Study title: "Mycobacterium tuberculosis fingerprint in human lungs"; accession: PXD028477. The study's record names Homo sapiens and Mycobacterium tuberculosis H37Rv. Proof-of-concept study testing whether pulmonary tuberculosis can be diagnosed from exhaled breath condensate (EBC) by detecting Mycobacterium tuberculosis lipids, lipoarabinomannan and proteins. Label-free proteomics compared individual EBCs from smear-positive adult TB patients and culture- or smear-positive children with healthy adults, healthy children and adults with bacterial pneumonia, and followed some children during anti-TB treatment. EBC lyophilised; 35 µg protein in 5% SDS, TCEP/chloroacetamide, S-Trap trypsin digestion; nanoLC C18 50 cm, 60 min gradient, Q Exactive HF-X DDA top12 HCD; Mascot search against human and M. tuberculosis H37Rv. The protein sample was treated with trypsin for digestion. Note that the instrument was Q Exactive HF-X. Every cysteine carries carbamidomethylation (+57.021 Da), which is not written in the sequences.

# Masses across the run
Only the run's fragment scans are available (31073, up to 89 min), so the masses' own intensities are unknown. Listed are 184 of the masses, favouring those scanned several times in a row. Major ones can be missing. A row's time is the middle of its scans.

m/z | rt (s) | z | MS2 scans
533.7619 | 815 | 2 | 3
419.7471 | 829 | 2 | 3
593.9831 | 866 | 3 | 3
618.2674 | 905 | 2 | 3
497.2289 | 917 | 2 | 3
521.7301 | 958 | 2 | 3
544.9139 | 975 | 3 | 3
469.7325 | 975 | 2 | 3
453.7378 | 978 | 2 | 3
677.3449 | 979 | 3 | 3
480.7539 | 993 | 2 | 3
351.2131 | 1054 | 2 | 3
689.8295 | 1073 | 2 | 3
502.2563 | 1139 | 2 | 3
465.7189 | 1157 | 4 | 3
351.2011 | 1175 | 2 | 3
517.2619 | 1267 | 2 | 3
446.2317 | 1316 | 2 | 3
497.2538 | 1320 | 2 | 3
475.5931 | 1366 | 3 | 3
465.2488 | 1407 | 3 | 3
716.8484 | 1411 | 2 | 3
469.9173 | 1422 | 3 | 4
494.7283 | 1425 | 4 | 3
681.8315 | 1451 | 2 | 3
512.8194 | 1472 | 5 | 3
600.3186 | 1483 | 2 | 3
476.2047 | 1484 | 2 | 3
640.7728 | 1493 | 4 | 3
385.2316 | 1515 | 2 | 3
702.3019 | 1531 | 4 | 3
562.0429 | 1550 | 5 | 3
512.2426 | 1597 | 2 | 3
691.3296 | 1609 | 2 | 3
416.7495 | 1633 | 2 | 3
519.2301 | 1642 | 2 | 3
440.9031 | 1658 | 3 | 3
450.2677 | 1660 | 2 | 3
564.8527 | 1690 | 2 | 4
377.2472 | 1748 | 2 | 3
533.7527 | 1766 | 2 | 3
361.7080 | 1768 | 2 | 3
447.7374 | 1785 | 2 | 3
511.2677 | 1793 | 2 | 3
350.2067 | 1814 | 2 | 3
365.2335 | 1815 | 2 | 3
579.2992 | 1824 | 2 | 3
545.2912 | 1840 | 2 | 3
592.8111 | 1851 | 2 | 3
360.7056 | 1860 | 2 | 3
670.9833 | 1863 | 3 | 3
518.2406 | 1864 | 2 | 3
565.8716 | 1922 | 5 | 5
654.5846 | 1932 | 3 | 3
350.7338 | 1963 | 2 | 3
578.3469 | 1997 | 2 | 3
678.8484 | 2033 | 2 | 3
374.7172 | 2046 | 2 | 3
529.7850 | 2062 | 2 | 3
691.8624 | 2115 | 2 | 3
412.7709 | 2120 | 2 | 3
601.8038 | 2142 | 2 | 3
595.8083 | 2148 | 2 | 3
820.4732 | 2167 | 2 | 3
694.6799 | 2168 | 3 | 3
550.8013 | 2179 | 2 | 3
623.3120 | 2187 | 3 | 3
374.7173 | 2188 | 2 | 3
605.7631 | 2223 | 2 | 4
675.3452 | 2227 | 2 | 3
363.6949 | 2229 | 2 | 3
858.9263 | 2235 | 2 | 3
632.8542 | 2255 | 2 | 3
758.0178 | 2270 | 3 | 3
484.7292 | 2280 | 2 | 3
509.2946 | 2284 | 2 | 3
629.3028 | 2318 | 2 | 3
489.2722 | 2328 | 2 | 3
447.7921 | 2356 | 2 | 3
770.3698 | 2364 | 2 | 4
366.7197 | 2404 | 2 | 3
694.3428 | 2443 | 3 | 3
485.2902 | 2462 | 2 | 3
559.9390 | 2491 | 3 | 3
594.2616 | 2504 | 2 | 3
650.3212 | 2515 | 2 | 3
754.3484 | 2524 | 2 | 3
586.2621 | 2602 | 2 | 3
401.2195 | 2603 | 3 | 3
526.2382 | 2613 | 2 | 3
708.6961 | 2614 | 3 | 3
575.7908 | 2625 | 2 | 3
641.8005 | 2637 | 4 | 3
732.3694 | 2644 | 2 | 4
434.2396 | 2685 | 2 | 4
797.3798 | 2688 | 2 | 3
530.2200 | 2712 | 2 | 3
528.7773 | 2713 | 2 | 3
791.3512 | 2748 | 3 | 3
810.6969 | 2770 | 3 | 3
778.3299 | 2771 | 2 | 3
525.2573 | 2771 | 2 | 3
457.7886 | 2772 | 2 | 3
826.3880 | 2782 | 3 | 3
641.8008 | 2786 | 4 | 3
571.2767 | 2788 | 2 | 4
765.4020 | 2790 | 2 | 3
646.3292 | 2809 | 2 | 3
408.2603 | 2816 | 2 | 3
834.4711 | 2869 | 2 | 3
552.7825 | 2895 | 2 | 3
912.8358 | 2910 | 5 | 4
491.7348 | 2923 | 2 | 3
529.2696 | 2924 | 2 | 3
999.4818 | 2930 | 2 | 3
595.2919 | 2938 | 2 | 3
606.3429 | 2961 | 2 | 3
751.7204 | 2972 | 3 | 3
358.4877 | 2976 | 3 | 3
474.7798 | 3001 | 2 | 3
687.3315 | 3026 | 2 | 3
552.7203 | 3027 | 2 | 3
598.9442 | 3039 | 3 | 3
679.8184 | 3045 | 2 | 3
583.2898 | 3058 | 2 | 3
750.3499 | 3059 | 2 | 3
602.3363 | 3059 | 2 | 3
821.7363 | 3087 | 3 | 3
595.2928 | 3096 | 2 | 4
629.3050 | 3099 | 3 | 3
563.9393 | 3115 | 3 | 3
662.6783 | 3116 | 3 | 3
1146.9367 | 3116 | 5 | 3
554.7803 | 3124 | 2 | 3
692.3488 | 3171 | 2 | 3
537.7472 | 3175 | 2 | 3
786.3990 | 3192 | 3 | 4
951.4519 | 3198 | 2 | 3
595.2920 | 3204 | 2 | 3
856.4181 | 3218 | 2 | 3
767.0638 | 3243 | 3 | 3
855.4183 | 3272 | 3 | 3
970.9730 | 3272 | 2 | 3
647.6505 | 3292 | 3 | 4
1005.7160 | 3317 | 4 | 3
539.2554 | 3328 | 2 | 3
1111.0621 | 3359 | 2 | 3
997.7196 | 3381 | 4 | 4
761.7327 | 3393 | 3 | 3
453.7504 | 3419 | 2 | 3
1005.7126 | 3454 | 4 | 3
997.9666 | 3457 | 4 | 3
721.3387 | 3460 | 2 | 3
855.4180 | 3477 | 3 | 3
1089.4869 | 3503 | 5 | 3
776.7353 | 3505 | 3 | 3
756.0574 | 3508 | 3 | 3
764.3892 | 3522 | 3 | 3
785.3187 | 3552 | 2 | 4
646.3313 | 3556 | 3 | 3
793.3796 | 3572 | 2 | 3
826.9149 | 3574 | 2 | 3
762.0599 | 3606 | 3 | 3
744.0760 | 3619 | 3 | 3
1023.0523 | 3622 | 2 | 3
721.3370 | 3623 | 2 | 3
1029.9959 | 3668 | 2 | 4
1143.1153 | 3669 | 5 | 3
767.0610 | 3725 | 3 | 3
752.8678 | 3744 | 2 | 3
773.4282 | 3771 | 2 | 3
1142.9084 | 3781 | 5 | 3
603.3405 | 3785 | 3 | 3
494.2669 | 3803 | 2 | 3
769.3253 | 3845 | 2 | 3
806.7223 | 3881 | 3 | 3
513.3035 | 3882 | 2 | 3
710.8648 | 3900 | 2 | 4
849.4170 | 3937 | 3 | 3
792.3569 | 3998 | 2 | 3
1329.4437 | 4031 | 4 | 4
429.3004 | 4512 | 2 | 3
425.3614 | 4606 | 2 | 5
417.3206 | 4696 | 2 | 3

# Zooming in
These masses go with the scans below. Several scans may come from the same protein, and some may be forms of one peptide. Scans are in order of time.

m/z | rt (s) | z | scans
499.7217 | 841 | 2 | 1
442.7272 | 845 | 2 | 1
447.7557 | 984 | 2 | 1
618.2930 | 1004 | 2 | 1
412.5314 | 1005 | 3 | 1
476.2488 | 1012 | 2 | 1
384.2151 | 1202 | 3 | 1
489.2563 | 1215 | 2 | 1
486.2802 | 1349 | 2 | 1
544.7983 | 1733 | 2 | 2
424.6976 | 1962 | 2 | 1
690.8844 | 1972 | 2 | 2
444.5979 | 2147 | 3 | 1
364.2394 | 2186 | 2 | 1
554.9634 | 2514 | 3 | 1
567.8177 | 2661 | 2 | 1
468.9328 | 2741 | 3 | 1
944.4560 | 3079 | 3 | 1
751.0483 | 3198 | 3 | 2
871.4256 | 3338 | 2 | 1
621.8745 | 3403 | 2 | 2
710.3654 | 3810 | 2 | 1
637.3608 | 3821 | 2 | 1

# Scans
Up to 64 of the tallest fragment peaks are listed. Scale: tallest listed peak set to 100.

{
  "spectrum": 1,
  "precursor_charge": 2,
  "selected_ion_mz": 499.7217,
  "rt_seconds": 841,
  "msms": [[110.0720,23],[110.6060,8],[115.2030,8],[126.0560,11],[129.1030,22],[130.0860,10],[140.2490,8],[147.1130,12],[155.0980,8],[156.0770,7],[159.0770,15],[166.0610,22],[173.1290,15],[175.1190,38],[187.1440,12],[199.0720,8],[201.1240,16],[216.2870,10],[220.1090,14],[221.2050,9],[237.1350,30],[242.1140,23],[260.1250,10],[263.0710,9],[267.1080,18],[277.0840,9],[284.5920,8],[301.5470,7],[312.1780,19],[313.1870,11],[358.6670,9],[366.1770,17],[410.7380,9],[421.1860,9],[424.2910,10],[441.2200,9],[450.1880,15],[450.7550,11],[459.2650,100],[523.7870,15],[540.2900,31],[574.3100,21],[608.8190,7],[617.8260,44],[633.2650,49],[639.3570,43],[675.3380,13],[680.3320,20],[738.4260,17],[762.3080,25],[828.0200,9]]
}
Sequence: VHEPDMDR
Assignment confidence: confident
From: Steroid 3-ketoacyl-CoA thiolase (fadA5, I6XHI4, Mycobacterium tuberculosis)
Fragment annotation: {"110.0720": "imm. H", "175.1190": "y(1)", "237.1350": "b(2)", "366.1770": "b(3)", "421.1860": "y(3)", "450.1880": "y(7)++", "633.2650": "y(5)", "762.3080": "y(6)"}
Looks chimeric with: TGTVVVEHR (2+), giving b(2) 159.0770, b(3) 260.1250, y(2) 312.1780, y(3) 441.2200, y(4) 540.2900, y(5) 639.3570, y(6) 738.4260

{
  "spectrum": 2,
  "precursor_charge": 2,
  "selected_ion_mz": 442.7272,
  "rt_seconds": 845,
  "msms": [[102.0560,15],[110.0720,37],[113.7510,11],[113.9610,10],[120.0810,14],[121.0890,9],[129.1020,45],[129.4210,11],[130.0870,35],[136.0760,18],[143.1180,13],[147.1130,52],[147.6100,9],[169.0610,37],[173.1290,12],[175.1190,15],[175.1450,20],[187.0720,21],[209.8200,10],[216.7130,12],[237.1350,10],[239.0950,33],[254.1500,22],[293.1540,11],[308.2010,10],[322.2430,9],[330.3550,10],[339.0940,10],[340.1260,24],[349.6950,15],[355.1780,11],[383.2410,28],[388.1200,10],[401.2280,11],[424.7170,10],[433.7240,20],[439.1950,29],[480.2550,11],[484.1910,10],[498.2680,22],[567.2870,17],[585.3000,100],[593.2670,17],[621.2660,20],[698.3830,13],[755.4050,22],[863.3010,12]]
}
Sequence: EGLSDHVK
Assignment confidence: confident
From: Probable aminotransferase Rv3329 (Rv3329, O53379, Mycobacterium tuberculosis)
Fragment annotation: {"102.0560": "a(1)", "110.0720": "imm. H", "129.1020": "y(1)-H2O", "130.0870": "y(1)-NH3", "147.1130": "y(1)", "169.0610": "b(2)-H2O", "187.0720": "b(2)", "237.1350": "HV internal", "293.1540": "y(5)++", "340.1260": "SDH internal", "349.6950": "y(6)++", "383.2410": "y(3)", "433.7240": "precursor-H2O++", "439.1950": "SDHV internal", "480.2550": "y(4)-H2O", "498.2680": "y(4)", "567.2870": "y(5)-H2O", "585.3000": "y(5)", "621.2660": "b(6)-H2O", "698.3830": "y(6)", "755.4050": "y(7)"}

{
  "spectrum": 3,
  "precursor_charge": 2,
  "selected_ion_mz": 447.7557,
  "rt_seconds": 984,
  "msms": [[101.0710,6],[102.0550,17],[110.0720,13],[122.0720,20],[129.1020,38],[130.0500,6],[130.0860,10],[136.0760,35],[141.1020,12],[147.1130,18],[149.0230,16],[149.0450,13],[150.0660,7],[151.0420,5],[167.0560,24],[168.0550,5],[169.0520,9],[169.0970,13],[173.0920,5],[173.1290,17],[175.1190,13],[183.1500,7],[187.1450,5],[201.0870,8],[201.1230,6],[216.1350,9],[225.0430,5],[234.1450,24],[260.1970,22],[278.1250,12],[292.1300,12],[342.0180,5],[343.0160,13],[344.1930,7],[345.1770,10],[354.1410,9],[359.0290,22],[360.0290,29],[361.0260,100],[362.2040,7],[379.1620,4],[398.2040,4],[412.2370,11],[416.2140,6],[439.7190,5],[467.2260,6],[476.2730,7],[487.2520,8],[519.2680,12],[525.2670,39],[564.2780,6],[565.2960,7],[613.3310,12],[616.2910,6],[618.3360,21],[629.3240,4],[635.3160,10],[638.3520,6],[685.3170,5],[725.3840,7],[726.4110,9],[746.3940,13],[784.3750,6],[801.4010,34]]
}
Sequence: APLHTDLK
Assignment confidence: confident
From: Probable aminotransferase Rv3329 (Rv3329, O53379, Mycobacterium tuberculosis)
Fragment annotation: {"110.0720": "imm. H", "129.1020": "y(1)-H2O", "130.0860": "y(1)-NH3", "141.1020": "a(2)", "147.1130": "y(1)", "169.0970": "b(2)", "260.1970": "y(2)", "412.2370": "y(7)++", "476.2730": "y(4)", "613.3310": "y(5)", "635.3160": "b(6)", "726.4110": "y(6)"}
Looks chimeric with: SKAEAESLYQSK (3+), giving b(2) 216.1350, y(2) 234.1450, y(3) 362.2040, b(4) 416.2140, b(5) 487.2520, y(4) 525.2670, b(6) 616.2910, y(5) 638.3520, y(6) 725.3840

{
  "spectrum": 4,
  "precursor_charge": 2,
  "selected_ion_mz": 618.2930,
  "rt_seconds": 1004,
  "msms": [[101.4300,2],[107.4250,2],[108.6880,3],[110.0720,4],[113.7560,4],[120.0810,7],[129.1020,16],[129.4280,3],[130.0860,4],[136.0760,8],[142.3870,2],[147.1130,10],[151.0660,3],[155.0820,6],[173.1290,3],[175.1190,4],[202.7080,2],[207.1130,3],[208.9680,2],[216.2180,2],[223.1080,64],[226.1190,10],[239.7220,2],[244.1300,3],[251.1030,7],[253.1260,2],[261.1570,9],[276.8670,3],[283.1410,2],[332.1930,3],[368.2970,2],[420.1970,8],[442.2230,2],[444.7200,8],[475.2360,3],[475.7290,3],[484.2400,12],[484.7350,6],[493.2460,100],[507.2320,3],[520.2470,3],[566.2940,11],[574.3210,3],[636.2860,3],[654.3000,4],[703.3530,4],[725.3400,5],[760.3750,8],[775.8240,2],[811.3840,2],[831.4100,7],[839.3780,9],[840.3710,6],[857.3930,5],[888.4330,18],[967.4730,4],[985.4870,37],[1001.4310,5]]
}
Sequence: SYPGAGHSFANK
Assignment confidence: confident
From: Conserved protein (Rv2054, O86353, Mycobacterium tuberculosis)
Fragment annotation: {"110.0720": "imm. H", "120.0810": "imm. F", "129.1020": "y(1)-H2O", "130.0860": "y(1)-NH3", "136.0760": "imm. Y", "147.1130": "y(1)", "155.0820": "PG internal", "223.1080": "a(2)", "226.1190": "PGA internal", "244.1300": "y(2)-NH3", "251.1030": "b(2)", "261.1570": "y(2)", "283.1410": "PGAG internal", "332.1930": "y(3)", "420.1970": "PGAGH internal", "444.7200": "y(9)++", "484.2400": "y(10)-H2O++", "484.7350": "y(10)-NH3++", "493.2460": "y(10)++", "507.2320": "PGAGHS internal", "566.2940": "y(5)", "703.3530": "y(6)", "760.3750": "y(7)", "831.4100": "y(8)", "888.4330": "y(9)", "967.4730": "y(10)-H2O", "985.4870": "y(10)"}

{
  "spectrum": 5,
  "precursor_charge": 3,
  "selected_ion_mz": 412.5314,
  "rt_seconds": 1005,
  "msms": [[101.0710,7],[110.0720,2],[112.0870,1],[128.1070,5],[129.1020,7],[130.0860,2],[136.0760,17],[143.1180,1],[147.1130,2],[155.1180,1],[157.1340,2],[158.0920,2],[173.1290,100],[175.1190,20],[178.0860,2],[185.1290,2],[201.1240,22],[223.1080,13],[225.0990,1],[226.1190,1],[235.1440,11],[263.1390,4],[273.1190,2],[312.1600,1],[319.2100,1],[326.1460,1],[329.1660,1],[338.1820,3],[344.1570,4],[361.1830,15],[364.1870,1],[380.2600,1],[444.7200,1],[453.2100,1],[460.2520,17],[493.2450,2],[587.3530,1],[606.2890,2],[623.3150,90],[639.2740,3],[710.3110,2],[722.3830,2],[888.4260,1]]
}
The same neutral mass as scan 4, in a different charge state and at about the same time. The peaks in common include scan 4's y(1), y(9), y(9)++ and y(10)++.
Sequence: SYPGAGHSFANK
Assignment confidence: fairly confident
From: Conserved protein (Rv2054, O86353, Mycobacterium tuberculosis)
Fragment annotation: {"110.0720": "imm. H", "129.1020": "y(1)-H2O", "130.0860": "y(1)-NH3", "136.0760": "imm. Y", "147.1130": "y(1)", "223.1080": "a(2)", "329.1660": "y(10)+++", "444.7200": "y(9)++", "493.2450": "y(10)++", "888.4260": "y(9)"}
Looks chimeric with: TVYVADR (2+), giving y(1) 175.1190, b(2) 201.1240, y(3) 361.1830, b(3) 364.1870, y(4) 460.2520, y(5) 623.3150, y(6) 722.3830

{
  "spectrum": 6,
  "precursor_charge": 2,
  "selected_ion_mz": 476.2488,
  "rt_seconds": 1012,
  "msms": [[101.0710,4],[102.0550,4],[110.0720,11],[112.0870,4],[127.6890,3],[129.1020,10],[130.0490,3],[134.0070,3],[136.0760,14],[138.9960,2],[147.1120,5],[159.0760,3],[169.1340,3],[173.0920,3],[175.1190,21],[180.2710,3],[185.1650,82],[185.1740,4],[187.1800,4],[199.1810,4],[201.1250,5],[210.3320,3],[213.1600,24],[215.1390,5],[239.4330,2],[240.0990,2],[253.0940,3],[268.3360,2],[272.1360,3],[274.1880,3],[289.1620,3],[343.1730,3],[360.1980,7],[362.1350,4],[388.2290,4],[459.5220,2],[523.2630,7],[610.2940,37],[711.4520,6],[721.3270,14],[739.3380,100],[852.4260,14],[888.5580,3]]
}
Sequence: VIESYANR
Assignment confidence: confident
From: Methionine aminopeptidase 2 (map, P9WK19, Mycobacterium tuberculosis)
Fragment annotation: {"102.0550": "imm. E", "112.0870": "imm. R-NH3", "136.0760": "imm. Y", "175.1190": "y(1)", "185.1650": "a(2)", "213.1600": "b(2)", "272.1360": "y(2)-NH3", "289.1620": "y(2)", "343.1730": "y(3)-NH3", "360.1980": "y(3)", "523.2630": "y(4)", "610.2940": "y(5)", "721.3270": "y(6)-H2O", "739.3380": "y(6)", "852.4260": "y(7)"}

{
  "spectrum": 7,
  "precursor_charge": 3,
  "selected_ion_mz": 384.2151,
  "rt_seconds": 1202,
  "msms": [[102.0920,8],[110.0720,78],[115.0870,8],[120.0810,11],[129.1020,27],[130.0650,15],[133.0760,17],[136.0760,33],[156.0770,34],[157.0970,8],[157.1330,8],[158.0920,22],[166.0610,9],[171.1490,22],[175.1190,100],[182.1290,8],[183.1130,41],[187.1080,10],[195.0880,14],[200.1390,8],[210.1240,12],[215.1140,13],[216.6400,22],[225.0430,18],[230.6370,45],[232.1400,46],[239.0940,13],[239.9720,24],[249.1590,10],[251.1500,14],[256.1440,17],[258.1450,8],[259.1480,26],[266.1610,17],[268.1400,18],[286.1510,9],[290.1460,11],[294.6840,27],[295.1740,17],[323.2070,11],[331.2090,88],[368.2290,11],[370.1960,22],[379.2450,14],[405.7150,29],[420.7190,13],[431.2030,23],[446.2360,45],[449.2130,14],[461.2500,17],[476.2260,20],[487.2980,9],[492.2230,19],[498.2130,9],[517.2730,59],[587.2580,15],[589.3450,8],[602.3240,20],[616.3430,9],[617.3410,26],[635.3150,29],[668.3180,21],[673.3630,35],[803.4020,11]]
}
Sequence: QVIHGVADVGR
Assignment confidence: confident
From: Probable adenylyltransferase/sulfurtransferase MoeZ (moeZ, P9WMN7, Mycobacterium tuberculosis)
Fragment annotation: {"110.0720": "imm. H", "129.1020": "GV-CO internal", "157.0970": "GV internal", "158.0920": "y(1)-NH3", "175.1190": "y(1)", "195.0880": "HG internal", "200.1390": "a(2)", "210.1240": "b(2)-H2O", "215.1140": "y(2)-NH3", "230.6370": "b(4)-H2O++", "232.1400": "y(2)", "251.1500": "IH internal", "259.1480": "b(5)-H2O++", "323.2070": "b(3)-H2O", "331.2090": "y(3)", "405.7150": "y(8)++", "446.2360": "y(4)", "461.2500": "b(4)-NH3", "517.2730": "y(5)", "616.3430": "y(6)", "617.3410": "b(6)-NH3", "673.3630": "y(7)", "803.4020": "b(8)-NH3"}

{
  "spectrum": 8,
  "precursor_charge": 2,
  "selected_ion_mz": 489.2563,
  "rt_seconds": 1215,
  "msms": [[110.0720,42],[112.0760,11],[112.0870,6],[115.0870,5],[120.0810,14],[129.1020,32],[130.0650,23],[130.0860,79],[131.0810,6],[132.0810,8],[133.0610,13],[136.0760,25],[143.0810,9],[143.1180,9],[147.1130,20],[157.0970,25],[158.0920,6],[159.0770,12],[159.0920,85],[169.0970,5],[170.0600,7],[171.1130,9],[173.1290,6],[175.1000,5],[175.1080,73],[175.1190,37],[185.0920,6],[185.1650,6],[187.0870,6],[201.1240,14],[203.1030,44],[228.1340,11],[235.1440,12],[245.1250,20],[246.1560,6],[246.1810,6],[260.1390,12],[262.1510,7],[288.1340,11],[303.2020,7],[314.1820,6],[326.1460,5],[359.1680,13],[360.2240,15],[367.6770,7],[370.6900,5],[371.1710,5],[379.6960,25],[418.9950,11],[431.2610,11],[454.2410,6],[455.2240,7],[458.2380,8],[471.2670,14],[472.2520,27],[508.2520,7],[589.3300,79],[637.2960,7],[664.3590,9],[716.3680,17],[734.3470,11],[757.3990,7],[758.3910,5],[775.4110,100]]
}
Sequence: TTWTGAGGVK
Assignment confidence: confident
From: Conserved protein (Rv3718c, I6XI16, Mycobacterium tuberculosis)
Fragment annotation: {"129.1020": "y(1)-H2O", "130.0860": "y(1)-NH3", "131.0810": "TG-CO internal", "147.1130": "y(1)", "157.0970": "GV internal", "159.0770": "TG internal", "159.0920": "imm. W", "175.1080": "a(2)", "185.0920": "b(2)-H2O", "203.1030": "b(2)", "246.1810": "y(2)", "260.1390": "TW-CO internal", "288.1340": "TW internal", "303.2020": "y(3)", "360.2240": "y(4)", "371.1710": "b(3)-H2O", "379.6960": "y(8)-NH3++", "431.2610": "y(5)", "589.3300": "y(7)", "757.3990": "y(8)-H2O", "775.4110": "y(8)"}

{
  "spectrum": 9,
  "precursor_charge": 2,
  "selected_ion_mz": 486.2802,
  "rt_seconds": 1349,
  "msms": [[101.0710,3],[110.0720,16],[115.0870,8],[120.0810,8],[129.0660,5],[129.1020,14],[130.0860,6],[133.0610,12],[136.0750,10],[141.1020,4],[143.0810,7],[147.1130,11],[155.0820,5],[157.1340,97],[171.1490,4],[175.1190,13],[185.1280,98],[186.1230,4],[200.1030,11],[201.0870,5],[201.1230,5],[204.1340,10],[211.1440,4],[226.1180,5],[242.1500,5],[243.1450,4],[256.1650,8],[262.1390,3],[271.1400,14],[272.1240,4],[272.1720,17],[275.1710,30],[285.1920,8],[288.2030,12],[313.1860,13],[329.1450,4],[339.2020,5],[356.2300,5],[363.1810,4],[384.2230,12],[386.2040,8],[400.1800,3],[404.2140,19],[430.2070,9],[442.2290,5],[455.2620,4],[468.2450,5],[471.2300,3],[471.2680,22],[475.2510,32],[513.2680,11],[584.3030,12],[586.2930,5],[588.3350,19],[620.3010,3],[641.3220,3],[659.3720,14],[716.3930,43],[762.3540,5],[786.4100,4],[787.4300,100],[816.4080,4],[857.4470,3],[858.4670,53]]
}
Sequence: IAAGALAEAGK
Assignment confidence: confident
From: Methionine aminopeptidase 2 (map, P9WK19, Mycobacterium tuberculosis)
Fragment annotation: {"101.0710": "AG-CO internal", "115.0870": "AA-CO internal", "129.0660": "AG internal", "129.1020": "y(1)-H2O", "130.0860": "y(1)-NH3", "143.0810": "AA internal", "147.1130": "y(1)", "157.1340": "a(2)", "185.1280": "b(2)", "186.1230": "y(2)-H2O", "200.1030": "AAG internal", "201.0870": "AE internal", "204.1340": "y(2)", "242.1500": "GAL internal", "256.1650": "b(3)", "271.1400": "AAGA internal", "272.1240": "AEA internal", "275.1710": "y(3)", "285.1920": "a(4)", "313.1860": "b(4)", "329.1450": "AEAG internal", "356.2300": "a(5)", "384.2230": "b(5)", "386.2040": "y(4)-H2O", "404.2140": "y(4)", "475.2510": "y(5)", "588.3350": "y(6)", "659.3720": "y(7)", "716.3930": "y(8)", "787.4300": "y(9)", "858.4670": "y(10)"}

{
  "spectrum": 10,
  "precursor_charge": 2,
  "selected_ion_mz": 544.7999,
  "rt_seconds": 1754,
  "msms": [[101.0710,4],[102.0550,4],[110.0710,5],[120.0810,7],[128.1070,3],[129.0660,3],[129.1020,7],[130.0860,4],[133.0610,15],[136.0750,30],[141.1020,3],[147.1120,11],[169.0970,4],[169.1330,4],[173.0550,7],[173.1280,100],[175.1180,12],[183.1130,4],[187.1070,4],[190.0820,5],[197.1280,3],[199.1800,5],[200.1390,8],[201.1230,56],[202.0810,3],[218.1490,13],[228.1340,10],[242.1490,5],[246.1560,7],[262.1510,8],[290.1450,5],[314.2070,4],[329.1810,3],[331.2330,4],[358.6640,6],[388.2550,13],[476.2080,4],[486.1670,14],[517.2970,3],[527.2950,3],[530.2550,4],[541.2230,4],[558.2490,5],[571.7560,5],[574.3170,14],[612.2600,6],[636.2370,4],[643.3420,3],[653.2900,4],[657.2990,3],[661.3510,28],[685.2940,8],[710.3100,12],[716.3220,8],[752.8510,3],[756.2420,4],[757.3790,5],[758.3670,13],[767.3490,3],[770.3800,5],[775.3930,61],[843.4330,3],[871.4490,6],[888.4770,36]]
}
Sequence: SLINSGEGLAK
Assignment confidence: confident
From: Probable adenylyltransferase/sulfurtransferase MoeZ (moeZ, P9WMN7, Mycobacterium tuberculosis)
Fragment annotation: {"102.0550": "imm. E", "129.1020": "y(1)-H2O", "130.0860": "y(1)-NH3", "147.1120": "y(1)", "173.1280": "a(2)", "183.1130": "b(2)-H2O", "200.1390": "y(2)-H2O", "201.1230": "b(2)", "202.0810": "NS internal", "218.1490": "y(2)", "228.1340": "IN internal", "242.1490": "GLA internal", "314.2070": "b(3)", "331.2330": "y(3)", "388.2550": "y(4)", "517.2970": "y(5)", "574.3170": "y(6)", "643.3420": "y(7)-H2O", "661.3510": "y(7)", "757.3790": "y(8)-H2O", "758.3670": "b(8)", "775.3930": "y(8)", "871.4490": "b(9)", "888.4770": "y(9)"}

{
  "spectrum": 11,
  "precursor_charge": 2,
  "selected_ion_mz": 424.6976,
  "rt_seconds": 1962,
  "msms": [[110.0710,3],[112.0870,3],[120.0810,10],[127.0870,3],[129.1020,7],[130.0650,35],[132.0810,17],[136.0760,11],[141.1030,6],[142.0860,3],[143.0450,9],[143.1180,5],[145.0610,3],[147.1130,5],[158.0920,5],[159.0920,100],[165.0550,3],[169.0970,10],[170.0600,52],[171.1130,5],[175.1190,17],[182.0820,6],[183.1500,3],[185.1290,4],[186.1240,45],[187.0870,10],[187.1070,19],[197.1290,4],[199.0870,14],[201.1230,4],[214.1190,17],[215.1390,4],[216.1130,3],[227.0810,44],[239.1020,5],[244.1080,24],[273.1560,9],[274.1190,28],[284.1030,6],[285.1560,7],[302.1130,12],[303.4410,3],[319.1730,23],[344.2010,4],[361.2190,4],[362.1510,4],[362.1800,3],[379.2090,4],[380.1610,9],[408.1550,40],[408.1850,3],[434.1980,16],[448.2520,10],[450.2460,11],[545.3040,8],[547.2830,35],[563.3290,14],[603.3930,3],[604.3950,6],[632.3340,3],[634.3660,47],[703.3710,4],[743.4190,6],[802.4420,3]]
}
Sequence: DWLDSGR
Assignment confidence: fairly confident
From: Probable adenylyltransferase/sulfurtransferase MoeZ (moeZ, P9WMN7, Mycobacterium tuberculosis)
Fragment annotation: {"112.0870": "imm. R-NH3", "158.0920": "y(1)-NH3", "159.0920": "imm. W", "175.1190": "y(1)", "274.1190": "a(2)", "284.1030": "b(2)-H2O", "302.1130": "b(2)", "319.1730": "y(3)", "434.1980": "y(4)", "547.2830": "y(5)"}

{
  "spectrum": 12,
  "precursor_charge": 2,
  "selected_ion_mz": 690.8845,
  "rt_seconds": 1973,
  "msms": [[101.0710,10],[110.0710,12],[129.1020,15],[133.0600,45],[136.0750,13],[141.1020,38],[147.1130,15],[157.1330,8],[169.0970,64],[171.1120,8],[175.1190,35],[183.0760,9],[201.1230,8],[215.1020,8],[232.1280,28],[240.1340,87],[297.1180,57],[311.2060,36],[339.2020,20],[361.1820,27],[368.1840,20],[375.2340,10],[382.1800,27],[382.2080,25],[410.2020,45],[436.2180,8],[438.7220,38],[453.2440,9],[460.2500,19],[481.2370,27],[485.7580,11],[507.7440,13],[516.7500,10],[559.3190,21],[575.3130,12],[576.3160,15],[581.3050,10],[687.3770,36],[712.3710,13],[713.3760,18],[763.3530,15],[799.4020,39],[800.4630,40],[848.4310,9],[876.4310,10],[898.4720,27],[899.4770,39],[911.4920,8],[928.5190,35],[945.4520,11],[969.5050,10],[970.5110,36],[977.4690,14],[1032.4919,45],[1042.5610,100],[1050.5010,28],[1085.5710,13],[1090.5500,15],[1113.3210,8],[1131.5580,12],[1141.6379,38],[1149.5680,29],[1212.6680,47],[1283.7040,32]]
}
Sequence: PAAVNQLQVVGER
Assignment confidence: confident
From: Signal recognition particle protein (ffh, P9WGD7, Mycobacterium tuberculosis)
Fragment annotation: {"101.0710": "imm. Q", "141.1020": "a(2)", "169.0970": "b(2)", "171.1120": "AV internal", "175.1190": "y(1)", "240.1340": "b(3)", "311.2060": "a(4)", "339.2020": "b(4)", "361.1820": "y(3)", "436.2180": "b(5)-NH3", "453.2440": "b(5)", "460.2500": "y(4)", "559.3190": "y(5)", "581.3050": "b(6)", "687.3770": "y(6)", "800.4630": "y(7)", "911.4920": "y(8)-NH3", "928.5190": "y(8)", "1042.5610": "y(9)", "1141.6379": "y(10)", "1212.6680": "y(11)", "1283.7040": "y(12)"}

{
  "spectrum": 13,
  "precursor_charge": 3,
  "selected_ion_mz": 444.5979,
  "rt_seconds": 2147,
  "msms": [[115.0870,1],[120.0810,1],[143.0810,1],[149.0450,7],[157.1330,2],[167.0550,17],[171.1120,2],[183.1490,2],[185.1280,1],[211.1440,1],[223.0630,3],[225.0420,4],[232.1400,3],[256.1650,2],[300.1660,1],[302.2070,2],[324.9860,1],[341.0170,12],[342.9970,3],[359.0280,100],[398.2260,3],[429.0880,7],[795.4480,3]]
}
Sequence: AALAPLPVHSLSR
Assignment confidence: fairly confident
From: Adenine phosphoribosyltransferase (apt, P9WQ07, Mycobacterium tuberculosis)
Fragment annotation: {"115.0870": "a(2)", "143.0810": "b(2)", "256.1650": "b(3)", "300.1660": "y(5)++", "398.2260": "y(7)++", "795.4480": "y(7)"}

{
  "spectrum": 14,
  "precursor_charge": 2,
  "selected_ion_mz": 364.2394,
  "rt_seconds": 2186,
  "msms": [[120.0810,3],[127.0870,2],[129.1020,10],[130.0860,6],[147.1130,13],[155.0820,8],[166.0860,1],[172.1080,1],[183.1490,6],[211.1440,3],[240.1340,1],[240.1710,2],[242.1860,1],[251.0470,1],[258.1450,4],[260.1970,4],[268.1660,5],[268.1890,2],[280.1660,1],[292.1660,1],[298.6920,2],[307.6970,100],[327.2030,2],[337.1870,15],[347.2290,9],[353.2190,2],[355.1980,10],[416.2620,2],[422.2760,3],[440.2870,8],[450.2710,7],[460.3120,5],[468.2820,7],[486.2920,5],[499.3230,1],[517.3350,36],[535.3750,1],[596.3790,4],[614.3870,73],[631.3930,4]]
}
Sequence: IPGLSLK
Assignment confidence: confident
From: Lipoarabinomannan carrier protein LprG (lprG, P9WK45, Mycobacterium tuberculosis)
Fragment annotation: {"127.0870": "PG-CO internal", "129.1020": "y(1)-H2O", "130.0860": "y(1)-NH3", "147.1130": "y(1)", "155.0820": "PG internal", "183.1490": "a(2)", "211.1440": "b(2)", "240.1340": "GLS-H2O internal", "240.1710": "a(3)", "242.1860": "y(2)-H2O", "258.1450": "GLS internal", "260.1970": "y(2)", "268.1660": "b(3)", "298.6920": "y(6)-H2O++", "307.6970": "y(6)++", "347.2290": "y(3)", "355.1980": "PGLS internal", "440.2870": "a(5)", "450.2710": "b(5)-H2O", "460.3120": "y(4)", "468.2820": "b(5)", "499.3230": "y(5)-H2O", "517.3350": "y(5)", "596.3790": "y(6)-H2O", "614.3870": "y(6)"}

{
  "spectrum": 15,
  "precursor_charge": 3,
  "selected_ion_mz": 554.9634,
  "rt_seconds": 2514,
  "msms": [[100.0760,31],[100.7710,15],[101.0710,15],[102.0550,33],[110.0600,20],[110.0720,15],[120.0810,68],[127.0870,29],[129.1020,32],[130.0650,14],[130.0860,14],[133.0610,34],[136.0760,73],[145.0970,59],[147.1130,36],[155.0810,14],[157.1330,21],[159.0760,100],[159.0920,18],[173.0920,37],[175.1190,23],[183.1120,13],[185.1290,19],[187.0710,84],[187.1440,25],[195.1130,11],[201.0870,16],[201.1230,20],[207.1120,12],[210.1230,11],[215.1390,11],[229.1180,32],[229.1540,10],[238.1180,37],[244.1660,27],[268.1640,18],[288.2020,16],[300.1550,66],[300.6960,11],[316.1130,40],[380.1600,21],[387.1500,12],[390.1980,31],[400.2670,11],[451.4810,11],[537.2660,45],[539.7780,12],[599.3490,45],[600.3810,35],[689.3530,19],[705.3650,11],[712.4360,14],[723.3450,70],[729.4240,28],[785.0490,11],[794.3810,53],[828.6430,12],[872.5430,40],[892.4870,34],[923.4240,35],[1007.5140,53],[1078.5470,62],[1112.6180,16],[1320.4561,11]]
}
Sequence: ATLDALADYETVRPK
Assignment confidence: confident
From: Conserved protein (Rv3718c, I6XI16, Mycobacterium tuberculosis)
Fragment annotation: {"102.0550": "imm. E", "129.1020": "y(1)-H2O", "130.0860": "y(1)-NH3", "136.0760": "imm. Y", "145.0970": "a(2)", "147.1130": "y(1)", "155.0810": "b(2)-H2O", "173.0920": "b(2)", "244.1660": "y(2)", "268.1640": "b(3)-H2O", "300.1550": "LDA internal", "300.6960": "y(5)++", "400.2670": "y(3)", "539.7780": "y(9)++", "600.3810": "y(5)", "689.3530": "y(12)++", "729.4240": "y(6)", "892.4870": "y(7)", "1007.5140": "y(8)", "1078.5470": "y(9)"}

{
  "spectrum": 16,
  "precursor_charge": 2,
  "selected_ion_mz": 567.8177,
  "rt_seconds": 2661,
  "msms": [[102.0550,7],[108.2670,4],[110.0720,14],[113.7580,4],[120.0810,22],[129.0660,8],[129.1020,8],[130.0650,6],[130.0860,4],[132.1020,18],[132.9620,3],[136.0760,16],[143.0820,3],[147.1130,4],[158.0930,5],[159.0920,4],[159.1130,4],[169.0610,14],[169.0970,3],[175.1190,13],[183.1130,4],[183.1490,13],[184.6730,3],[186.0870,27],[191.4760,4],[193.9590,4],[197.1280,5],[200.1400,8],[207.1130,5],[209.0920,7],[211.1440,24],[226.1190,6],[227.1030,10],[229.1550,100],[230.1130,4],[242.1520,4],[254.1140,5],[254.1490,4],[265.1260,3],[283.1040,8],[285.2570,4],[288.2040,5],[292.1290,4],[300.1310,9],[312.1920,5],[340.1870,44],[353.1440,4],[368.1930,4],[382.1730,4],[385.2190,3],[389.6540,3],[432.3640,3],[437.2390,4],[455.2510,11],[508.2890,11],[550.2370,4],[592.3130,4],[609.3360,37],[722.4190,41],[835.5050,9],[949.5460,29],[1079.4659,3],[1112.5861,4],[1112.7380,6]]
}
Sequence: GQNLLTGYIR
Assignment confidence: confident
From: Ribose-phosphate pyrophosphokinase (prs, P9WKE3, Mycobacterium tuberculosis)
Fragment annotation: {"136.0760": "imm. Y", "158.0930": "a(2)", "169.0610": "b(2)-NH3", "175.1190": "y(1)", "186.0870": "b(2)", "283.1040": "b(3)-NH3", "288.2040": "y(2)", "300.1310": "b(3)", "508.2890": "y(4)", "592.3130": "y(5)-NH3", "609.3360": "y(5)", "722.4190": "y(6)", "835.5050": "y(7)", "949.5460": "y(8)"}

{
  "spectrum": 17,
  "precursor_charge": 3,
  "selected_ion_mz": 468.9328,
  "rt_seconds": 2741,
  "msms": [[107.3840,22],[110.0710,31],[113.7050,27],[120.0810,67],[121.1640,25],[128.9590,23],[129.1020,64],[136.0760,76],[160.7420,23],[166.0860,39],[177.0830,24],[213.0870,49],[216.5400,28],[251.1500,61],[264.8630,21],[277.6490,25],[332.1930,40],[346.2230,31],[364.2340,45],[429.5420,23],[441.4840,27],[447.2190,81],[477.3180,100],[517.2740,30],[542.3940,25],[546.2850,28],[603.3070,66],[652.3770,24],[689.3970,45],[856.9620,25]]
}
Sequence: HLIIPDLGVDGQK
Assignment confidence: confident
From: Probable adenylyltransferase/sulfurtransferase MoeZ (moeZ, P9WMN7, Mycobacterium tuberculosis)
Fragment annotation: {"110.0710": "imm. H", "129.1020": "y(1)-H2O", "213.0870": "PD internal", "251.1500": "b(2)", "332.1930": "y(3)", "346.2230": "b(3)-H2O", "364.2340": "b(3)", "447.2190": "y(4)", "477.3180": "b(4)", "546.2850": "y(5)", "603.3070": "y(6)", "689.3970": "b(6)"}

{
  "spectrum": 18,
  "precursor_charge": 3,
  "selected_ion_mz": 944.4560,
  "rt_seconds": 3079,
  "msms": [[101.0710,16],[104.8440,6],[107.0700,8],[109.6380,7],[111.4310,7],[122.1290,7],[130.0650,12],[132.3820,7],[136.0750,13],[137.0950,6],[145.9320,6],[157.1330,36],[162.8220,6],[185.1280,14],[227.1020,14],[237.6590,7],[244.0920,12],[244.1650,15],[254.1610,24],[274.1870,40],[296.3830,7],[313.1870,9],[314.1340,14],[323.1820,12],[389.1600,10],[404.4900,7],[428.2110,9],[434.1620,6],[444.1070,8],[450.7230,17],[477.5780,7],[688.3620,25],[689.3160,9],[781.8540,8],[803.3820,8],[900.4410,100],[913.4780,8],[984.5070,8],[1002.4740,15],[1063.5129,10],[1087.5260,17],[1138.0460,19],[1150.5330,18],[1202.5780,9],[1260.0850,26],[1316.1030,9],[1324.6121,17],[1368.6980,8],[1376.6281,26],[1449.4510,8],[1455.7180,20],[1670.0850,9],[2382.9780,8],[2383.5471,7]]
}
Sequence: AIQDETGIRPTWSPESYPDAVEDVR
Assignment confidence: confident
From: Beta-carbonic anhydrase 1 (mtcA1, P9WPJ7, Mycobacterium tuberculosis)
Fragment annotation: {"101.0710": "imm. Q", "136.0750": "imm. Y", "157.1330": "a(2)", "185.1280": "b(2)", "227.1020": "PE internal", "244.0920": "QD internal", "254.1610": "RP internal", "274.1870": "y(2)", "313.1870": "b(3)", "314.1340": "SPE internal", "428.2110": "b(4)", "450.7230": "y(8)++", "688.3620": "y(6)", "803.3820": "y(7)", "900.4410": "y(8)", "984.5070": "b(9)", "1002.4740": "y(17)++", "1063.5129": "y(9)", "1087.5260": "y(19)++", "1138.0460": "y(20)++", "1150.5330": "y(10)", "1202.5780": "y(21)++", "1260.0850": "y(22)++", "1368.6980": "b(12)", "1376.6281": "y(12)", "1455.7180": "b(13)"}

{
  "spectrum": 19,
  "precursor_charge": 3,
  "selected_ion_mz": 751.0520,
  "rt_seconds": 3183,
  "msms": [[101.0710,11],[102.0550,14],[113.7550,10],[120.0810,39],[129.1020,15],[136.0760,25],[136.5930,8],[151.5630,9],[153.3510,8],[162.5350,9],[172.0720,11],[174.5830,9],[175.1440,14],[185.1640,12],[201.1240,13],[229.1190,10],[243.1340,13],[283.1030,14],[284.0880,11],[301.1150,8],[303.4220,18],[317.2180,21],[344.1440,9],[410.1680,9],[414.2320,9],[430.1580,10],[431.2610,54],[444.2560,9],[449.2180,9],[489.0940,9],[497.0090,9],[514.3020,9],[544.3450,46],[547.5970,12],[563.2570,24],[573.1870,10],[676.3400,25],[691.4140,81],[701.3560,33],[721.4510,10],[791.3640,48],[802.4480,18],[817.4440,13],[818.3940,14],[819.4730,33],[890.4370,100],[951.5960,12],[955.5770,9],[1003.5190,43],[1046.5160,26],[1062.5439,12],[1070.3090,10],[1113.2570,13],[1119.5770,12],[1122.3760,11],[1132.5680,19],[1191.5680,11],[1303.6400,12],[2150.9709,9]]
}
Sequence: unidentified

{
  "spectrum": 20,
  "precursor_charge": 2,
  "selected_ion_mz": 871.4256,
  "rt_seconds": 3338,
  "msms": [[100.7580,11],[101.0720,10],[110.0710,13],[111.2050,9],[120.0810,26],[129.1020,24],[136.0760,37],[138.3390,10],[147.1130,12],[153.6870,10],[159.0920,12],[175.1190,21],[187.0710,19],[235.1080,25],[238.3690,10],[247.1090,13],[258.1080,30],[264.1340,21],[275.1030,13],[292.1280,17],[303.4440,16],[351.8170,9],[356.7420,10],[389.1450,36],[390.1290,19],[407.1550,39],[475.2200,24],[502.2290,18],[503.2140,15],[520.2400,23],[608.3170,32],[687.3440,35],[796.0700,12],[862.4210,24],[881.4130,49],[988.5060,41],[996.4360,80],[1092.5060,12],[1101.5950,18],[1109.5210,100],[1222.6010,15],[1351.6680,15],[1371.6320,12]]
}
Sequence: QYDLILDGTDNFATR
Assignment confidence: confident
From: Probable adenylyltransferase/sulfurtransferase MoeZ (moeZ, P9WMN7, Mycobacterium tuberculosis)
Fragment annotation: {"101.0720": "a(1)", "120.0810": "imm. F", "136.0760": "imm. Y", "175.1190": "y(1)", "264.1340": "a(2)", "275.1030": "b(2)-NH3", "292.1280": "b(2)", "389.1450": "b(3)-H2O", "390.1290": "b(3)-NH3", "407.1550": "b(3)", "502.2290": "b(4)-H2O", "503.2140": "b(4)-NH3", "520.2400": "b(4)", "608.3170": "y(5)", "862.4210": "precursor-H2O++", "881.4130": "y(8)", "996.4360": "y(9)", "1092.5060": "y(10)-NH3", "1109.5210": "y(10)", "1222.6010": "y(11)"}

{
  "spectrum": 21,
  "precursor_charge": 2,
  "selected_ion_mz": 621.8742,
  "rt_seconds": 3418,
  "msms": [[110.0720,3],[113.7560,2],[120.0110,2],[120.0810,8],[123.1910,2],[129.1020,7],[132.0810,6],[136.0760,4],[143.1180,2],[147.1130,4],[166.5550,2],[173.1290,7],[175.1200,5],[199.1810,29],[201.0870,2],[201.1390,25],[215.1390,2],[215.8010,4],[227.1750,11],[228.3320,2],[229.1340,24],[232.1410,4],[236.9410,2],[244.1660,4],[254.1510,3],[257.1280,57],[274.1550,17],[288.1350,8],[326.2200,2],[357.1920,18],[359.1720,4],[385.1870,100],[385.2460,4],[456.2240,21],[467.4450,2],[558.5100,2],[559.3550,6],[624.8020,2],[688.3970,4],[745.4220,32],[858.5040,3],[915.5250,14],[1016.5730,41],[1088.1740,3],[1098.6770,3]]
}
Sequence: LITGIGETLLGR
Assignment confidence: confident
From: Probable adenylyltransferase/sulfurtransferase MoeZ (moeZ, P9WMN7, Mycobacterium tuberculosis)
Fragment annotation: {"175.1200": "y(1)", "199.1810": "a(2)", "227.1750": "b(2)", "232.1410": "y(2)", "385.2460": "b(4)", "559.3550": "y(5)", "688.3970": "y(6)", "745.4220": "y(7)", "858.5040": "y(8)", "915.5250": "y(9)", "1016.5730": "y(10)"}

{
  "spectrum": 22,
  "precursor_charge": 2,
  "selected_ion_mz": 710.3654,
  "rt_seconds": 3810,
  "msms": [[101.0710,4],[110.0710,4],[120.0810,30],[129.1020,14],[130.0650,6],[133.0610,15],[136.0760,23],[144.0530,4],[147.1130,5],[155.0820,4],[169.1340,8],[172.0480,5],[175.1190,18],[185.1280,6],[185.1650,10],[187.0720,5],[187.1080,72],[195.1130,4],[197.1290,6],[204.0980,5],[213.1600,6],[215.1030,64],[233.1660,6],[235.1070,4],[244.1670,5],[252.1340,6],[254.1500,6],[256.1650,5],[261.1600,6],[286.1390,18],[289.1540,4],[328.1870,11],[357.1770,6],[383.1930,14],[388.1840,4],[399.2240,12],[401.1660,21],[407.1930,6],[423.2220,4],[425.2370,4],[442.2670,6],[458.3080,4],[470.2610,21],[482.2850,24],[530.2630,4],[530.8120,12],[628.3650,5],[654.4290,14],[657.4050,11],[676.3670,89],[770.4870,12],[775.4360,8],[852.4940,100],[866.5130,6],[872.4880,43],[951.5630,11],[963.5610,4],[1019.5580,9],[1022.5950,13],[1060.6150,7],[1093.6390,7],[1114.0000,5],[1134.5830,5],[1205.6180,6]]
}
Sequence: DVADFPVPGVEFK
Assignment confidence: fairly confident
From: Adenine phosphoribosyltransferase (apt, P9WQ07, Mycobacterium tuberculosis)
Fragment annotation: {"120.0810": "imm. F", "129.1020": "y(1)-H2O", "147.1130": "y(1)", "155.0820": "PG internal", "169.1340": "PV-CO internal", "187.0720": "AD internal", "187.1080": "a(2)", "197.1290": "PV internal", "215.1030": "b(2)", "254.1500": "VPG internal", "286.1390": "b(3)", "383.1930": "PGVE internal", "401.1660": "b(4)", "423.2220": "y(3)", "530.2630": "PGVEF internal", "676.3670": "y(6)", "775.4360": "y(7)", "872.4880": "y(8)", "1019.5580": "y(9)", "1134.5830": "y(10)", "1205.6180": "y(11)"}
Looks chimeric with: DVLAAVPGLPVVDR (2+), giving y(1) 175.1190, b(3) 328.1870, b(4) 399.2240, b(5) 470.2610, y(8) 852.4940, y(9) 951.5630, y(10) 1022.5950, y(11) 1093.6390

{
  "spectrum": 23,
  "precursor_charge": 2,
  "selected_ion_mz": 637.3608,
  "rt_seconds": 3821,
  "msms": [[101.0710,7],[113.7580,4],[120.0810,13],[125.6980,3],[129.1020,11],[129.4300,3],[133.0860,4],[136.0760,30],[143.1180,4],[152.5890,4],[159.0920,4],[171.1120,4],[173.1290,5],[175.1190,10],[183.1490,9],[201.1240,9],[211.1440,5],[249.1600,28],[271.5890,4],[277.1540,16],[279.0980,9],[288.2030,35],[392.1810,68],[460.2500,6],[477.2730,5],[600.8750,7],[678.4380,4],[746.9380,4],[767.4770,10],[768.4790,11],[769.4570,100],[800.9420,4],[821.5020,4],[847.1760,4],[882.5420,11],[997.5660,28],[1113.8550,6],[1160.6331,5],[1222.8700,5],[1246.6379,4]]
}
Sequence: LYDLPIVGDIR
Assignment confidence: confident
From: Probable aminotransferase Rv3329 (Rv3329, O53379, Mycobacterium tuberculosis)
Fragment annotation: {"136.0760": "imm. Y", "175.1190": "y(1)", "183.1490": "LP-CO internal", "211.1440": "LP internal", "249.1600": "a(2)", "277.1540": "b(2)", "279.0980": "YD internal", "288.2030": "y(2)", "392.1810": "b(3)", "460.2500": "y(4)", "769.4570": "y(7)", "882.5420": "y(8)", "997.5660": "y(9)", "1160.6331": "y(10)"}

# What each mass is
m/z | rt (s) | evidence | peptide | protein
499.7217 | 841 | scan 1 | VHEPDMDR | fadA5
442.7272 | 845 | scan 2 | EGLSDHVK | Rv3329
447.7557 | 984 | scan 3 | APLHTDLK | Rv3329
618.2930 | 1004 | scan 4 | SYPGAGHSFANK | Conserved protein (O86353)
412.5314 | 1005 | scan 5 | SYPGAGHSFANK | Conserved protein (O86353)
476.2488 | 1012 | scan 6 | VIESYANR | map
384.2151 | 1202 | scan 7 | QVIHGVADVGR | moeZ
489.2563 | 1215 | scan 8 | TTWTGAGGVK | Conserved protein (I6XI16)
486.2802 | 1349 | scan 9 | IAAGALAEAGK | map
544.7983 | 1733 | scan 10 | SLINSGEGLAK | moeZ
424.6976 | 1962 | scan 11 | DWLDSGR | moeZ
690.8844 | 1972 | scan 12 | PAAVNQLQVVGER | ffh
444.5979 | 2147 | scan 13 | AALAPLPVHSLSR | apt
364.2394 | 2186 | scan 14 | IPGLSLK | lprG
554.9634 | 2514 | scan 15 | ATLDALADYETVRPK | Conserved protein (I6XI16)
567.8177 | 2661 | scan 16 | GQNLLTGYIR | prs
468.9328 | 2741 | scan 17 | HLIIPDLGVDGQK | moeZ
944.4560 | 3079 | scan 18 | AIQDETGIRPTWSPESYPDAVEDVR | mtcA1
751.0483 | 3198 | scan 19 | unknown | -
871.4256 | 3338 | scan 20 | QYDLILDGTDNFATR | moeZ
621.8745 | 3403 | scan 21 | LITGIGETLLGR | moeZ
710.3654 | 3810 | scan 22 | DVADFPVPGVEFK | apt
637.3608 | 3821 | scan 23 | LYDLPIVGDIR | Rv3329

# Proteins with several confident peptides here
- Scans 2, 3 and 23: 3 peptides of Probable aminotransferase Rv3329 (Rv3329, O53379, Mycobacterium tuberculosis). These scans cover residues 197-204, 349-356 and 369-379 of its 466 residues.
- Scans 6 and 9: 2 peptides of Methionine aminopeptidase 2 (map, P9WK19, Mycobacterium tuberculosis). These scans cover residues 56-66 and 186-193 of its 285 residues.
- Scans 7, 10, 11, 17, 20 and 21: 6 peptides of Probable adenylyltransferase/sulfurtransferase MoeZ (moeZ, P9WMN7, Mycobacterium tuberculosis). These scans cover residues 26-38, 85-95, 132-146, 227-238, 296-302 and 329-339 of its 392 residues.
- Scans 8 and 15: 2 peptides of Conserved protein (Rv3718c, I6XI16, Mycobacterium tuberculosis). These scans cover residues 18-32 and 107-116 of its 147 residues.
- Scans 13 and 22: 2 peptides of Adenine phosphoribosyltransferase (apt, P9WQ07, Mycobacterium tuberculosis). These scans cover residues 52-64 and 199-211 of its 212 residues.